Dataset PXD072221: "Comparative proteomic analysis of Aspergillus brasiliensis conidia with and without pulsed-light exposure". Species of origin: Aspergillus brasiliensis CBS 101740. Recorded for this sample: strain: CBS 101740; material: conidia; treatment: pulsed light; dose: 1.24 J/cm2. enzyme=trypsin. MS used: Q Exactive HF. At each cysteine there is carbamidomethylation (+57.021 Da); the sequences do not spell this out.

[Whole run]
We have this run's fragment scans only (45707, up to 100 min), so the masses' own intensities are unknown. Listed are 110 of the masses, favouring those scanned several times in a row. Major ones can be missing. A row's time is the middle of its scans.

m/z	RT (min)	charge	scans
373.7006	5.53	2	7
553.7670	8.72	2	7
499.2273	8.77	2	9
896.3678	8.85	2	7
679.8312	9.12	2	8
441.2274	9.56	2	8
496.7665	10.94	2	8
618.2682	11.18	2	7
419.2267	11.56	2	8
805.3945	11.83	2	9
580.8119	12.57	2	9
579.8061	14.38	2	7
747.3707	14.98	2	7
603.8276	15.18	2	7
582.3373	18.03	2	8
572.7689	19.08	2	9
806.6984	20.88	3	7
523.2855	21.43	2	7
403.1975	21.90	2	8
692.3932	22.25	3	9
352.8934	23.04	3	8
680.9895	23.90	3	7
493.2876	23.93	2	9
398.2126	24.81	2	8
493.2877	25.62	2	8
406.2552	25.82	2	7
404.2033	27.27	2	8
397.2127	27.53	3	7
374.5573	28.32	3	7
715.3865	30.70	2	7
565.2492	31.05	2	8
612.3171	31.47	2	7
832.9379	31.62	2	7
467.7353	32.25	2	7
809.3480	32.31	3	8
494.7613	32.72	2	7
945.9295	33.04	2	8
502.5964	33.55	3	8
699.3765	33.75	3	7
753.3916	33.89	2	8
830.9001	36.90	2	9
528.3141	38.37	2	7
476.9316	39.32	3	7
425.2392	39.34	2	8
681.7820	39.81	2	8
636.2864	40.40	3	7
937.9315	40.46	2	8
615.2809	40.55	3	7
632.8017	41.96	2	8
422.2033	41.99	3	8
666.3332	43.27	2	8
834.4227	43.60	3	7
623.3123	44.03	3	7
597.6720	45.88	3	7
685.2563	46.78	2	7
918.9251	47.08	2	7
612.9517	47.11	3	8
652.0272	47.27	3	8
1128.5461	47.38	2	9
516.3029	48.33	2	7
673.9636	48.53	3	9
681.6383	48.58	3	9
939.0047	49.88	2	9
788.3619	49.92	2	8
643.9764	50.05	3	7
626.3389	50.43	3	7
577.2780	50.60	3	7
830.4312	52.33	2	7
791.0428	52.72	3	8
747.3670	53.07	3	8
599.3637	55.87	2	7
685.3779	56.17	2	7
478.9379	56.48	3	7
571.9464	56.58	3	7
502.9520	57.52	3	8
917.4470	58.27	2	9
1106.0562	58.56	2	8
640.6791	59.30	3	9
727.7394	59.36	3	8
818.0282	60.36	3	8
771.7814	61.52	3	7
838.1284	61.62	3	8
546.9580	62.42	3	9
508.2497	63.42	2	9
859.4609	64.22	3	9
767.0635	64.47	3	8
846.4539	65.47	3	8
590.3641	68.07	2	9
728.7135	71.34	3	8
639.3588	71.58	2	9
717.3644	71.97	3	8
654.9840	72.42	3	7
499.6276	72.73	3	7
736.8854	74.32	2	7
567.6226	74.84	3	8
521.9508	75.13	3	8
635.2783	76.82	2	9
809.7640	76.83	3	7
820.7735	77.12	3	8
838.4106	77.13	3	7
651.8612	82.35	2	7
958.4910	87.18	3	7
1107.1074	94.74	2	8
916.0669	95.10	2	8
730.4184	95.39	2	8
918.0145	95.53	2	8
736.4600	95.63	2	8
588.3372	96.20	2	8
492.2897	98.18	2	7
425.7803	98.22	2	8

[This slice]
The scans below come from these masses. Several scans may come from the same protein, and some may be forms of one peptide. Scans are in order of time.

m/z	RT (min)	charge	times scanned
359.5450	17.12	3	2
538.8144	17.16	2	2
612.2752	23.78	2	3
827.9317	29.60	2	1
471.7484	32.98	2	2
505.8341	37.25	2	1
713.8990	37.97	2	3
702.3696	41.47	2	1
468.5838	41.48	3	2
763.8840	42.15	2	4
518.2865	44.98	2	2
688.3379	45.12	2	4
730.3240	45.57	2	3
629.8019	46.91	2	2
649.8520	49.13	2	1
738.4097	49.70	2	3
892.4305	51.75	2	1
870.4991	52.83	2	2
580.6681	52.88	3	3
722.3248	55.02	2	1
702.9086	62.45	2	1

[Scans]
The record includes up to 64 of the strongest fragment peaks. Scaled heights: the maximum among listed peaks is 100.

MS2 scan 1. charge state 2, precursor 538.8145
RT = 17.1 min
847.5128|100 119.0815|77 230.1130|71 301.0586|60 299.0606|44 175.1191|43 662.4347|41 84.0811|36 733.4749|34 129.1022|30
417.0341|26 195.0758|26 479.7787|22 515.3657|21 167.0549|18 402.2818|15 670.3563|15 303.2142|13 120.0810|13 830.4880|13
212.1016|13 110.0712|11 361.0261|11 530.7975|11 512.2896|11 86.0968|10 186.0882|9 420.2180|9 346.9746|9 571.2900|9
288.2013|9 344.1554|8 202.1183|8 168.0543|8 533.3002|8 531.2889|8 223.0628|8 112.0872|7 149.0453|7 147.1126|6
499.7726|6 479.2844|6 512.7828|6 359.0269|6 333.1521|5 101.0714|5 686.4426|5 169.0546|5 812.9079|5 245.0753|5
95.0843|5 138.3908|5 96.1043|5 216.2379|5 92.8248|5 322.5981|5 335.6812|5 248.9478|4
Assignments: 175.1191 y1; 303.2142 y2; 402.2818 y3; 515.3657 y4; 662.4347 y5; 733.4749 y6; 847.5128 y7; 230.1130 b2; 344.1554 b3; 830.4880 y7-NH3; 479.7787 y8-NH3 2+; 212.1016 b2-H2O; 202.1183 a2; 186.0882 NA internal; 84.0811 imm K-NH3; 86.0968 imm L/I; 101.0714 imm Q; 112.0872 imm R-NH3; 120.0810 imm F
Likeliest peptide: TQNAFLVKR
Probability correct: 99%
Other possibilities: none found

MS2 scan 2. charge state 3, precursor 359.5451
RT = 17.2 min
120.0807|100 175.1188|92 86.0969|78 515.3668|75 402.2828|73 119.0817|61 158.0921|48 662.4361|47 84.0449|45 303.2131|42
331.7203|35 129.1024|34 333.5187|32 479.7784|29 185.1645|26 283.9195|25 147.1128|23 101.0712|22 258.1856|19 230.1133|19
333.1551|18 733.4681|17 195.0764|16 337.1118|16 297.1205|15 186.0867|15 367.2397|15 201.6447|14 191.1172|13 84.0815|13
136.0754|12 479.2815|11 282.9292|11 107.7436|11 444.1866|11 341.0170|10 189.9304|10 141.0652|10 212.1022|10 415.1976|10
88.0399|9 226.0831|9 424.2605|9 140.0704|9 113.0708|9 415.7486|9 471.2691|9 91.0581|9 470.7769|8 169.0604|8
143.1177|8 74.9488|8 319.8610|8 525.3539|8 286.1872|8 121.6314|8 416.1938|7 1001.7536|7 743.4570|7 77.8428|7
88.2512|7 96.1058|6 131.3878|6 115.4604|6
The same neutral mass as scan 1, in a different charge state and at about the same time. Shared peaks include that scan's b2, y1, y2, y3, y4, y5 and y6.
Assignments: 175.1188 y1; 303.2131 y2; 402.2828 y3; 201.6447 y3 2+; 515.3668 y4; 258.1856 y4 2+; 662.4361 y5; 331.7203 y5 2+; 733.4681 y6; 367.2397 y6 2+; 424.2605 y7 2+; 230.1133 b2; 415.1976 b4; 158.0921 y1-NH3; 286.1872 y2-NH3; 415.7486 y7-NH3 2+; 479.7784 y8-NH3 2+; 212.1022 b2-H2O; 186.0867 NA internal; 333.1551 NAF internal; 84.0449 imm Q-NH3; 84.0815 imm K-NH3; 86.0969 imm L/I; 101.0712 imm Q; 120.0807 imm F
Likeliest peptide: TQNAFLVKR
Probability correct: 99%
Other possibilities: none found

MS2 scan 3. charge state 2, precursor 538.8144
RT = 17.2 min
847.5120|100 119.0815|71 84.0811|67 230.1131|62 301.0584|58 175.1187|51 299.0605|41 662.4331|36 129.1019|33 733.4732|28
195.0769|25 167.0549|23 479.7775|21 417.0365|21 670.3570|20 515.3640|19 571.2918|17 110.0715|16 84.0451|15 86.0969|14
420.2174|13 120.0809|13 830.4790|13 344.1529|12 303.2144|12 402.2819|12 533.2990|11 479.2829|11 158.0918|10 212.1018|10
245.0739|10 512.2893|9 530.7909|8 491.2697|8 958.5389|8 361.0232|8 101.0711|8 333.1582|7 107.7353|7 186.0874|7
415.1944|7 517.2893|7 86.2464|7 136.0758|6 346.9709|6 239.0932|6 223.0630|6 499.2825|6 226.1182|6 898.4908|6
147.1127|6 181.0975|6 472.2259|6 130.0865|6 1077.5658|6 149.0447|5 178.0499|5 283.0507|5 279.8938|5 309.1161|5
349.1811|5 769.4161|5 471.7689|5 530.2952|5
The same precursor as scan 1 and at about the same time. Recurring here: scan 1's b3, y1, y2, y3, y4, y5, y6 and y7.
Assignments: 175.1187 y1; 303.2144 y2; 402.2819 y3; 515.3640 y4; 662.4331 y5; 733.4732 y6; 847.5120 y7; 230.1131 b2; 344.1529 b3; 415.1944 b4; 158.0918 y1-NH3; 830.4790 y7-NH3; 958.5389 y8-NH3; 479.7775 y8-NH3 2+; 212.1018 b2-H2O; 530.2952 prec-NH3 2+; 186.0874 NA internal; 84.0451 imm Q-NH3; 84.0811 imm K-NH3; 86.0969 imm L/I; 101.0711 imm Q; 120.0809 imm F
Likeliest peptide: TQNAFLVKR
Probability correct: 99%
Other possibilities: none found

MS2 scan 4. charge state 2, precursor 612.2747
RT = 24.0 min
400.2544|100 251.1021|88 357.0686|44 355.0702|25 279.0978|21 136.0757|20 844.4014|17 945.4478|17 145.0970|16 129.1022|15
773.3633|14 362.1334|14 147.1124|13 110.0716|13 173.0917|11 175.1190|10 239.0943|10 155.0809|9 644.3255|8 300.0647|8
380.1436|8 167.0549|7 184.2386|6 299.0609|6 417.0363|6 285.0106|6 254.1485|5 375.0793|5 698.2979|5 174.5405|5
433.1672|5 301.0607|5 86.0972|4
Assignments: 147.1124 y1; 400.2544 y4; 644.3255 y6; 773.3633 y7; 844.4014 y8; 945.4478 y9; 279.0978 b2; 380.1436 b3; 129.1022 y1-H2O; 362.1334 b3-H2O; 433.1672 b4-H2O; 251.1021 a2; 145.0970 TA-CO internal; 155.0809 PG internal; 173.0917 TA internal; 254.1485 PGV internal; 136.0757 imm Y
Likeliest peptide: DYTAEEDPGVK
Probability correct: 99%
Other possibilities: none found

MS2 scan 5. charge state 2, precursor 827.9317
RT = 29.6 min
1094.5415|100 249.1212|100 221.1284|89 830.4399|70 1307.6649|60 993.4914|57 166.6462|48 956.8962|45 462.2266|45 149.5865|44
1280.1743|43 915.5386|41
Assignments: 830.4399 y8; 993.4914 y9; 1094.5415 y10; 1307.6649 y12; 249.1212 b2; 462.2266 b4; 221.1284 a2
Likeliest peptide: TFVNVTYGPNASTRK
Probability correct: 90%
Other possibilities: none found

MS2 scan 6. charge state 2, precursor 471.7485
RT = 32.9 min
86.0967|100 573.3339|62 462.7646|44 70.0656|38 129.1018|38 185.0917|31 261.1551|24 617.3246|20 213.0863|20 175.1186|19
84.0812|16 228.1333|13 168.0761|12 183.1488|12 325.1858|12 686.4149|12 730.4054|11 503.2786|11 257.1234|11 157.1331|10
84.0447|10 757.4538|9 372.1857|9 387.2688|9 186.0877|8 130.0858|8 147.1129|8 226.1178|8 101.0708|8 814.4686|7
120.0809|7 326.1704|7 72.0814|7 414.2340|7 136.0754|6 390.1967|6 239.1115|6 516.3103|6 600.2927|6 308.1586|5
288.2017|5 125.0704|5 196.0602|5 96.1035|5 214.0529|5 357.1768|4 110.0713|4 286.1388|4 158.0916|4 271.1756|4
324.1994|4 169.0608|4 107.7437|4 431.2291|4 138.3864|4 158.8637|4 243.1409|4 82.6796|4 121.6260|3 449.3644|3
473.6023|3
Assignments: 147.1129 y1; 261.1551 y2; 390.1967 y3; 503.2786 y4; 617.3246 y5; 730.4054 y6; 414.2340 y7 2+; 213.0863 b2; 326.1704 b3; 129.1018 y1-H2O; 130.0858 y1-NH3; 372.1857 y3-H2O; 243.1409 y4-H2O 2+; 600.2927 y5-NH3; 308.1586 b3-H2O; 185.0917 a2; 228.1333 LN internal; 325.1858 PLN internal; 357.1768 NLE internal; 70.0656 imm P; 84.0447 imm E-H2O; 84.0812 imm K-NH3; 86.0967 imm L/I
Likeliest peptide: DPLNLENK
Probability correct: 99%
Other possibilities: none found

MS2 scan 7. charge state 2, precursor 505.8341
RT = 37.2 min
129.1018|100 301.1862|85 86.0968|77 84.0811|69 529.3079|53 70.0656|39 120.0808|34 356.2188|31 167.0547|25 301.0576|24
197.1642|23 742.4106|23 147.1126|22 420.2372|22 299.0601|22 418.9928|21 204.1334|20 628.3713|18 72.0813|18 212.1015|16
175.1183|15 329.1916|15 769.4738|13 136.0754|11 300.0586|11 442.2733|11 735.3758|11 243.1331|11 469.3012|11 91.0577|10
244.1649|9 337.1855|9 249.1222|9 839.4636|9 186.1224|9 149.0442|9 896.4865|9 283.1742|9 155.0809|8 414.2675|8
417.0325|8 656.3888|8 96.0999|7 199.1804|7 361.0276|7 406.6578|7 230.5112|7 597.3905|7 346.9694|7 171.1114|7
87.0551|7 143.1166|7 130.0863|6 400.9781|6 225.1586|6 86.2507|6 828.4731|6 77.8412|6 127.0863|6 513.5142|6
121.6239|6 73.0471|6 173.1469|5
Assignments: 147.1126 y1; 204.1334 y2; 301.1862 y3; 414.2675 y4; 656.3888 y6; 769.4738 y7; 597.3905 b5; 129.1018 y1-H2O; 130.0863 y1-NH3; 186.1224 y2-H2O; 283.1742 y3-H2O; 225.1586 b2-NH3; 469.3012 ILEI internal; 70.0656 imm P; 84.0811 imm K-NH3; 86.0968 imm L/I
Likeliest peptide: KILEIIPGK
Probability correct: 99%
Other possibilities: none found
Looks chimeric with: LGPNVSIGPR (2+, m/z 505.29): 171.1114 b2; 175.1183 y1; 329.1916 y3; 442.2733 y4; 529.3079 y5; 628.3713 y6; 742.4106 y7; 839.4636 y8; 896.4865 y9

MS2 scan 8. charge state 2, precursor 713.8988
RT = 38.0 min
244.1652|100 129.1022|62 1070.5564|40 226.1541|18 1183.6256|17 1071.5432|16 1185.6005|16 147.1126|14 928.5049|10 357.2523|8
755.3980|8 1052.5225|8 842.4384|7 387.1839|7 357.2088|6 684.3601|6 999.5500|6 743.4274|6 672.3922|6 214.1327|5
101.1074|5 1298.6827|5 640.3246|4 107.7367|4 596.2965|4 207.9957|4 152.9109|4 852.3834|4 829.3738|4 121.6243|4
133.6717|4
Assignments: 147.1126 y1; 244.1652 y2; 357.2523 y3; 672.3922 y6; 743.4274 y7; 928.5049 y9; 999.5500 y10; 1185.6005 y12; 1298.6827 y13; 357.2088 b3; 684.3601 b7; 755.3980 b8; 842.4384 b9; 1070.5564 b11; 1183.6256 b12; 129.1022 y1-H2O; 226.1541 y2-H2O; 596.2965 b6-NH3; 1052.5225 b11-H2O; 101.1074 a1; 387.1839 ASLD internal
Likeliest peptide: KLDAANAASLDIPK
Probability correct: 99%
Other possibilities: none found

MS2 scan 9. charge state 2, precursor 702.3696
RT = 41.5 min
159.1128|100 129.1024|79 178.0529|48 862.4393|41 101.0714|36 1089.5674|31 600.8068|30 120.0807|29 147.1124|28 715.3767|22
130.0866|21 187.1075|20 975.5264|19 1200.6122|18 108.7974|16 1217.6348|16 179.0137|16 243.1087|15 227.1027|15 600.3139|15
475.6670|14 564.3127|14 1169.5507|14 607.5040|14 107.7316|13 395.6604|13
Assignments: 147.1124 y1; 715.3767 y5; 862.4393 y6; 975.5264 y7; 1089.5674 y8; 1217.6348 y9; 187.1075 b2; 129.1024 y1-H2O; 130.0866 y1-NH3; 1200.6122 y9-NH3; 600.8068 y9-NH3 2+; 159.1128 a2; 243.1087 QN internal; 101.0714 imm Q; 120.0807 imm F
Likeliest peptide: SVQNIFNYYKK
Probability correct: 99%
Other possibilities: none found

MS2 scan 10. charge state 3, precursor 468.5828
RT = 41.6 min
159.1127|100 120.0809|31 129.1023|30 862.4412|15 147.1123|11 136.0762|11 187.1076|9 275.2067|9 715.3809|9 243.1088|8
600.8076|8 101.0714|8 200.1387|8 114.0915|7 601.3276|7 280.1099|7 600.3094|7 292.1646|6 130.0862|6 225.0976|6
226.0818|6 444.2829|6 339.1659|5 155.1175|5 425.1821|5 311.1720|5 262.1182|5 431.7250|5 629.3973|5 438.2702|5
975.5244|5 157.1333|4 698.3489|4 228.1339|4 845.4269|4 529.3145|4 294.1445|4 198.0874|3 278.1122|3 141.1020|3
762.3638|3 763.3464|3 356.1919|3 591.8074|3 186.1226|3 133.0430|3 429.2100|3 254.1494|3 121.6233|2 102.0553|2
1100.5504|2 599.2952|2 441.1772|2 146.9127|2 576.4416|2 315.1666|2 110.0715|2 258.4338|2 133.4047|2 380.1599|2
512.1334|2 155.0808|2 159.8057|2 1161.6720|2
Same neutral mass as scan 9, in a different charge state and at about the same time. Shared peaks include that scan's b2, y1, y5, y6 and y7.
Assignments: 147.1123 y1; 275.2067 y2; 438.2702 y3; 601.3276 y4; 715.3809 y5; 862.4412 y6; 431.7250 y6 2+; 975.5244 y7; 187.1076 b2; 315.1666 b3; 429.2100 b4; 129.1023 y1-H2O; 130.0862 y1-NH3; 698.3489 y5-NH3; 845.4269 y6-NH3; 600.8076 y9-NH3 2+; 159.1127 a2; 200.1387 VQ-CO internal; 228.1339 VQ internal; 243.1088 QN internal; 262.1182 FN internal; 278.1122 NY internal; 292.1646 YK internal; 356.1919 QNI internal; 425.1821 FNY internal; 441.1772 NYY internal; 101.0714 imm Q; 120.0809 imm F; 136.0762 imm Y
Likeliest peptide: SVQNIFNYYKK
Probability correct: 99%
Other possibilities: none found

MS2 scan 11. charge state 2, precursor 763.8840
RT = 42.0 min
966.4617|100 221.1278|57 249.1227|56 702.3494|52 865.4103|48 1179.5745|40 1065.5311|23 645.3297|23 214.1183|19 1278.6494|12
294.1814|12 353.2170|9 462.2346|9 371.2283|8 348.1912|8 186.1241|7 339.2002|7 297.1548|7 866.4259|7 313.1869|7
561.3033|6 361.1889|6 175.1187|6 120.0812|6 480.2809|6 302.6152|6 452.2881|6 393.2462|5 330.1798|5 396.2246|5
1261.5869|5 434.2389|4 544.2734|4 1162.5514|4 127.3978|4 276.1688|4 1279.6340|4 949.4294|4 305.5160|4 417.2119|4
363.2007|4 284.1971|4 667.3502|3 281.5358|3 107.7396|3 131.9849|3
Relative to scan 5, this peptide measures about 128.10 Da lighter. The peaks in common include scan 5's b2 and b4. Moved by the same mass: scan 5's y8 to 702.3494 (y7 here), y9 to 865.4103 (y8 here), y10 to 966.4617 (y9 here), y12 to 1179.5745 (y11 here).
Assignments: 175.1187 y1; 276.1688 y2; 363.2007 y3; 434.2389 y4; 645.3297 y6; 702.3494 y7; 865.4103 y8; 966.4617 y9; 1065.5311 y10; 1179.5745 y11; 1278.6494 y12; 249.1227 b2; 348.1912 b3; 462.2346 b4; 561.3033 b5; 417.2119 y4-NH3; 949.4294 y9-NH3; 1162.5514 y11-NH3; 330.1798 b3-H2O; 544.2734 b5-NH3; 221.1278 a2; 186.1241 VN-CO internal; 214.1183 VN internal; 313.1869 VNV internal; 361.1889 FVN internal; 120.0812 imm F
Likeliest peptide: TFVNVTYGPNASTR
Probability correct: 99%
Other possibilities: none found

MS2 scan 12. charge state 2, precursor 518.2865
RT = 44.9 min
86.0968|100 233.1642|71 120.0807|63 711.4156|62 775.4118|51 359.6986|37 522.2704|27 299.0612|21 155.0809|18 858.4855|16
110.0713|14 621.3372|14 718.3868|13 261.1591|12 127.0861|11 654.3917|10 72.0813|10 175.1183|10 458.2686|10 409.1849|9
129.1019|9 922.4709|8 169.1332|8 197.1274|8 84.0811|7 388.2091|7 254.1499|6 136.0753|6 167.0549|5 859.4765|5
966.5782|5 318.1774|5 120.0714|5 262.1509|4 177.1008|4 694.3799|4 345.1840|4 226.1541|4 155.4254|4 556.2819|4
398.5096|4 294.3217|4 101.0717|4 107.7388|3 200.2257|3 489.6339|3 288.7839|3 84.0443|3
Assignments: nothing assigned
Likeliest peptide: not identified

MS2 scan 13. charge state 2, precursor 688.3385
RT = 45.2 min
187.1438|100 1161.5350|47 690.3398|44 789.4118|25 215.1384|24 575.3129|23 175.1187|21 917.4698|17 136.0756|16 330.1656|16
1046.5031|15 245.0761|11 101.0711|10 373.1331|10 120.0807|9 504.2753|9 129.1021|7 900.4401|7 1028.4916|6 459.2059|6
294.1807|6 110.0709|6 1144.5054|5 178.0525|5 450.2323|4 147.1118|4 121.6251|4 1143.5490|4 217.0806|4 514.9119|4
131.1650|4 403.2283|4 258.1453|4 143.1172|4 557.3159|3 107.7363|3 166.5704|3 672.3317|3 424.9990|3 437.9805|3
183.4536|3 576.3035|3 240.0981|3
Assignments: 175.1187 y1; 403.2283 y3; 504.2753 y4; 575.3129 y5; 690.3398 y6; 789.4118 y7; 917.4698 y8; 1046.5031 y9; 1161.5350 y10; 215.1384 b2; 330.1656 b3; 459.2059 b4; 672.3317 y6-H2O; 900.4401 y8-NH3; 450.2323 y8-H2O 2+; 1028.4916 y9-H2O; 1144.5054 y10-NH3; 187.1438 a2; 217.0806 DE-CO internal; 245.0761 DE internal; 373.1331 DEQ internal; 101.0711 imm Q
Likeliest peptide: TLDEQVDATLDR
Probability correct: 99%
Other possibilities: none found

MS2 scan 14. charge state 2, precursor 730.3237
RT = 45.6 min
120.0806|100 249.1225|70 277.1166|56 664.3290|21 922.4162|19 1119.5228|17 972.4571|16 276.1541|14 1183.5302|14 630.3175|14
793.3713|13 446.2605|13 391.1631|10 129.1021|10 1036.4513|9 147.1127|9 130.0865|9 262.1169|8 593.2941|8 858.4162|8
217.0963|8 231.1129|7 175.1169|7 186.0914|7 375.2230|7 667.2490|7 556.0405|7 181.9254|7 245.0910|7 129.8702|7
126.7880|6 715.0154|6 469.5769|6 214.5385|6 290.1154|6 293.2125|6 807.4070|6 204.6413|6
Assignments: 147.1127 y1; 276.1541 y2; 375.2230 y3; 446.2605 y4; 593.2941 y5; 664.3290 y6; 793.3713 y7; 922.4162 y8; 1036.4513 y9; 1183.5302 y10; 277.1166 b2; 129.1021 y1-H2O; 130.0865 y1-NH3; 858.4162 y8-CH4SO; 972.4571 y9-CH4SO; 1119.5228 y10-CH4SO; 249.1225 a2; 262.1169 FN internal; 290.1154 AM(ox)A internal; 120.0806 imm F
Likeliest peptide: FEFNEEAM(ox)AVEK
Probability correct: 99%
Other possibilities: none found

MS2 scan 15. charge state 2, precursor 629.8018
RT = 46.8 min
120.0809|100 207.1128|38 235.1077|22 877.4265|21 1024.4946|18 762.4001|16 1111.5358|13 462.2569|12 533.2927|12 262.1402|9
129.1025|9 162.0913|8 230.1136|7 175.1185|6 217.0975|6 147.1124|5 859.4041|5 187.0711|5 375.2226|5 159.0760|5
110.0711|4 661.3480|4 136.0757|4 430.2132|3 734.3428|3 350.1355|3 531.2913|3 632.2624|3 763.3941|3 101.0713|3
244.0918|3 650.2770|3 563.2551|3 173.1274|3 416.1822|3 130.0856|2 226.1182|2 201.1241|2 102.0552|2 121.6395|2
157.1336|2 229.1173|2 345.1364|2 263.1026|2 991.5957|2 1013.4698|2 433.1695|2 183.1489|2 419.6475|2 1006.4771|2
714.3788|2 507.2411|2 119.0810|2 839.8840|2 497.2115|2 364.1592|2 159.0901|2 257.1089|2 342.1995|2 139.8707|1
Assignments: 147.1124 y1; 262.1402 y2; 375.2226 y3; 462.2569 y4; 533.2927 y5; 661.3480 y6; 762.4001 y7; 877.4265 y8; 1024.4946 y9; 1111.5358 y10; 235.1077 b2; 129.1025 y1-H2O; 130.0856 y1-NH3; 430.2132 y8-H2O 2+; 1006.4771 y9-H2O; 217.0975 b2-H2O; 207.1128 a2; 159.0760 AS internal; 173.1274 SI-CO internal; 201.1241 SI internal; 229.1173 ID internal; 230.1136 TQ internal; 263.1026 FD internal; 350.1355 SFD internal; 101.0713 imm Q; 120.0809 imm F
Likeliest peptide: FSFDTQASIDK
Probability correct: 99%
Other possibilities: none found

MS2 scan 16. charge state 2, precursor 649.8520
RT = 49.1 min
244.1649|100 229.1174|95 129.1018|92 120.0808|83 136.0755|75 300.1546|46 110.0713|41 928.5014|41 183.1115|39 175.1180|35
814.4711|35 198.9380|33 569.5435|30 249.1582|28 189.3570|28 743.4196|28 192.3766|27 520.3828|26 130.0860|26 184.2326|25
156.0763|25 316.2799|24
Compared with scan 8, the neutral mass is about 128.09 Da lighter. Recurring here: scan 8's y2, y7 and y9. Shifted by that mass: that scan's b3 to 229.1174 (b2 here).
Assignments: 244.1649 y2; 743.4196 y7; 814.4711 y8; 928.5014 y9; 229.1174 b2; 300.1546 b3; 129.1018 y1-H2O; 130.0860 y1-NH3
Likeliest peptide: LDAANAASLDIPK
Probability correct: 99%
Other possibilities: none found

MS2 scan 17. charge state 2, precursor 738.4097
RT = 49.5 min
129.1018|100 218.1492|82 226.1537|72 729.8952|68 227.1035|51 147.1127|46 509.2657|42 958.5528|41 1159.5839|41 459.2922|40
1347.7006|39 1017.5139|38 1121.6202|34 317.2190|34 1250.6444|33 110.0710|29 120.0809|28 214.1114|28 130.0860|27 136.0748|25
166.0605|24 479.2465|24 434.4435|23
Assignments: 147.1127 y1; 218.1492 y2; 317.2190 y3; 459.2922 y5; 958.5528 y10; 1121.6202 y11; 1250.6444 y12; 1347.7006 y13; 226.1537 b2; 1017.5139 b9; 509.2657 b9 2+; 1159.5839 b11; 129.1018 y1-H2O; 130.0860 y1-NH3; 729.8952 prec-NH3 2+; 227.1035 PE internal; 136.0748 imm Y
Likeliest peptide: KPEYASLIDAAVAK
Probability correct: 99%
Other possibilities: none found

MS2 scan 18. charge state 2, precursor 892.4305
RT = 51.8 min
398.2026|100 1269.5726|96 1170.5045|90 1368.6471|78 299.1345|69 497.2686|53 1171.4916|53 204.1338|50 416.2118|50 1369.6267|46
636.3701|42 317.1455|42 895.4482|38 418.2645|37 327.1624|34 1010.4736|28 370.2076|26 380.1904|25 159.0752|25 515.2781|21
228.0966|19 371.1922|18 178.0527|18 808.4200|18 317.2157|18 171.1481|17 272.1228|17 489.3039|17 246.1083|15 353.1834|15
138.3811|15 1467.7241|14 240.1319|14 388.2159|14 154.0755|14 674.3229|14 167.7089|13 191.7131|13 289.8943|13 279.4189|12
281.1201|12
Assignments: 204.1338 y2; 317.2157 y3; 418.2645 y4; 489.3039 y5; 636.3701 y6; 808.4200 y8; 895.4482 y9; 1010.4736 y10; 1170.5045 y11; 1269.5726 y12; 1368.6471 y13; 1467.7241 y14; 159.0752 b2; 317.1455 b4; 416.2118 b5; 515.2781 b6; 299.1345 b4-H2O; 398.2026 b5-H2O; 497.2686 b6-H2O; 388.2159 a5; 228.0966 SGT-H2O internal; 246.1083 SGT internal
Likeliest peptide: ASGTVVVCDSGDFATIGK
Probability correct: 99%
Other possibilities: none found

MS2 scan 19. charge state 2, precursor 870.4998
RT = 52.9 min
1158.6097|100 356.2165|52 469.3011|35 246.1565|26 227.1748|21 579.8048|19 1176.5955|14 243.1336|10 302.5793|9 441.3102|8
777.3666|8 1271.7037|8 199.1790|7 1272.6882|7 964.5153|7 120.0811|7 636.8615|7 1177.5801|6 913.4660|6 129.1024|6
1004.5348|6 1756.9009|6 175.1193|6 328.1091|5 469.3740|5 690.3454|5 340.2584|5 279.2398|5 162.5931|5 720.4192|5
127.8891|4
Assignments: 175.1193 y1; 246.1565 y2; 690.3454 y6; 777.3666 y7; 1004.5348 y9; 1158.6097 y11; 579.8048 y11 2+; 1271.7037 y12; 227.1748 b2; 356.2165 b3; 469.3011 b4; 199.1790 a2; 243.1336 LE internal
Likeliest peptide: ILEIIPGKVSTEVDAR
Probability correct: 99%
Other possibilities: none found

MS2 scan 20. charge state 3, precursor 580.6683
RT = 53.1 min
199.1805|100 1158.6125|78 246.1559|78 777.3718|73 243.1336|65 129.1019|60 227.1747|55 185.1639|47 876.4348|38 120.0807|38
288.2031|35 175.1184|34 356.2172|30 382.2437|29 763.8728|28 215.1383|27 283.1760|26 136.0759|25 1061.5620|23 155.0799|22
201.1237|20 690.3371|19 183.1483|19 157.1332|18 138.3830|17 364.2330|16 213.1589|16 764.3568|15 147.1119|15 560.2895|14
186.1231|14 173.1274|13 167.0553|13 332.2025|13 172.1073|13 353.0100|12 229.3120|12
The same neutral mass as scan 19, in a different charge state and at about the same time. The peaks in common include that scan's b2, b3, y1, y2, y6, y7 and y11.
Assignments: 175.1184 y1; 246.1559 y2; 690.3371 y6; 777.3718 y7; 876.4348 y8; 1061.5620 y10; 1158.6125 y11; 227.1747 b2; 356.2172 b3; 199.1805 a2; 155.0799 PG internal; 186.1231 GK internal; 215.1383 LE-CO internal; 243.1336 LE internal; 283.1760 PGK internal; 382.2437 PGKV internal
Likeliest peptide: ILEIIPGKVSTEVDAR
Probability correct: 99%
Other possibilities: none found

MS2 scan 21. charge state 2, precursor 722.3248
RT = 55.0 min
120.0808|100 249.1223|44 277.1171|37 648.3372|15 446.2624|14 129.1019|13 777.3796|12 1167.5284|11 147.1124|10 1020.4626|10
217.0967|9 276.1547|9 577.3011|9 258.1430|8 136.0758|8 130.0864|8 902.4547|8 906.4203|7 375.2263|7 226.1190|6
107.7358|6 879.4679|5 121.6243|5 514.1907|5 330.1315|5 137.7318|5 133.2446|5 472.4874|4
Compared with scan 14, this peptide measures about 16.00 Da lighter. The peaks in common include scan 14's b2, y1, y2, y3 and y4. Moved by the same mass: that scan's y5 to 577.3011, y6 to 648.3372, y7 to 777.3796, y8 to 906.4203, y9 to 1020.4626.
Assignments: 147.1124 y1; 276.1547 y2; 375.2263 y3; 446.2624 y4; 577.3011 y5; 648.3372 y6; 777.3796 y7; 906.4203 y8; 1020.4626 y9; 1167.5284 y10; 277.1171 b2; 129.1019 y1-H2O; 130.0864 y1-NH3; 258.1430 y2-H2O; 249.1223 a2; 330.1315 EEA internal; 120.0808 imm F
Likeliest peptide: FEFNEEAMAVEK
Probability correct: 99%
Other possibilities: none found

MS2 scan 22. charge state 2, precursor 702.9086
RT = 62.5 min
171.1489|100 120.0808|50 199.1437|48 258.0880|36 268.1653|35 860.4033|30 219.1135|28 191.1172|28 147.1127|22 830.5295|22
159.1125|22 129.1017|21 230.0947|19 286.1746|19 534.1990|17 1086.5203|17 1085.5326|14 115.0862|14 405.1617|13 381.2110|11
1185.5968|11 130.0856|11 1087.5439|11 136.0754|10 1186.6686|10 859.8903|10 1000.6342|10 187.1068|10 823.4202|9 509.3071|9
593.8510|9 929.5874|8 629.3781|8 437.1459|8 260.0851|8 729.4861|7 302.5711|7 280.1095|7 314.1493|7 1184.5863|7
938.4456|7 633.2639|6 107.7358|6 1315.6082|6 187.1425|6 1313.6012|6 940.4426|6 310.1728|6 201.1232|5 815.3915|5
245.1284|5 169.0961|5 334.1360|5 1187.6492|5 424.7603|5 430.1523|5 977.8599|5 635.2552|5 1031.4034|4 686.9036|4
Assignments: 147.1127 y1; 729.4861 y6; 830.5295 y7; 929.5874 y8; 1000.6342 y9; 593.8510 y11 2+; 629.3781 y12 2+; 219.1135 b2; 129.1017 y1-H2O; 130.0856 y1-NH3; 191.1172 a2; 120.0808 imm F
Likeliest peptide: FAADAVTLKDILK
Probability correct: 99%
Other possibilities: none found
Looks chimeric with: VVSVPCFEVFDAQDKAYK (3+, m/z 701.35): 199.1437 b2; 286.1746 b3; 310.1728 y2; 381.2110 y3; 509.3071 y4; 1184.5863 y10

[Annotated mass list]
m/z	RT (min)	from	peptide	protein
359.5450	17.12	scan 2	TQNAFLVKR	Ribosomal eL28/Mak16 domain-containing protein (A0A1L9UC31)
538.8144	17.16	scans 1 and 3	TQNAFLVKR	Ribosomal eL28/Mak16 domain-containing protein (A0A1L9UC31)
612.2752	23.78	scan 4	DYTAEEDPGVK	Transaldolase (A0A1L9ULK4)
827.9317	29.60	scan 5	TFVNVTYGPNASTRK	Ribosomal eL28/Mak16 domain-containing protein (A0A1L9UC31)
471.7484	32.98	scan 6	DPLNLENK	Ribosomal eL28/Mak16 domain-containing protein (A0A1L9UC31)
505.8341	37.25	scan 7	KILEIIPGK	Transaldolase (A0A1L9ULK4)
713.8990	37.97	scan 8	KLDAANAASLDIPK	Transaldolase (A0A1L9ULK4)
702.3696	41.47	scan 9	SVQNIFNYYKK	Transaldolase (A0A1L9ULK4)
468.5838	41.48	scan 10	SVQNIFNYYKK	Transaldolase (A0A1L9ULK4)
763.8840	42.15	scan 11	TFVNVTYGPNASTR	Ribosomal eL28/Mak16 domain-containing protein (A0A1L9UC31)
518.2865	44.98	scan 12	unknown	-
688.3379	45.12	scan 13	TLDEQVDATLDR	Transaldolase (A0A1L9ULK4)
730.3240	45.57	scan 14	FEFNEEAM(ox)AVEK	Transaldolase (A0A1L9ULK4)
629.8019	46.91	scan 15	FSFDTQASIDK	Transaldolase (A0A1L9ULK4)
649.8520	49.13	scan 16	LDAANAASLDIPK	Transaldolase (A0A1L9ULK4)
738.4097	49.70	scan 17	KPEYASLIDAAVAK	Transaldolase (A0A1L9ULK4)
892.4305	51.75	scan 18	ASGTVVVCDSGDFATIGK	Transaldolase (A0A1L9ULK4)
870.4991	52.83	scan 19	ILEIIPGKVSTEVDAR	Transaldolase (A0A1L9ULK4)
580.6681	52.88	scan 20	ILEIIPGKVSTEVDAR	Transaldolase (A0A1L9ULK4)
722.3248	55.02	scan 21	FEFNEEAMAVEK	Transaldolase (A0A1L9ULK4)
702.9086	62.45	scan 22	FAADAVTLKDILK	Transaldolase (A0A1L9ULK4)

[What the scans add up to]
- Scans 1, 2, 3, 5, 6 and 11: 4 peptides of Ribosomal eL28/Mak16 domain-containing protein (ASPBRDRAFT_198802, A0A1L9UC31). These scans cover residues 16-24, 35-42 and 82-96 of its 153 residues.
- Scans 4, 7, 8, 9, 10, 13, 14, 15, 16, 17, 18, 19, 20, 21 and 22: 12 peptides of Transaldolase (ASPBRDRAFT_175619, A0A1L9ULK4). These scans cover residues 10-27, 46-59, 66-77, 85-112, 195-216, 263-276, 288-299 and 307-319 of its 324 residues.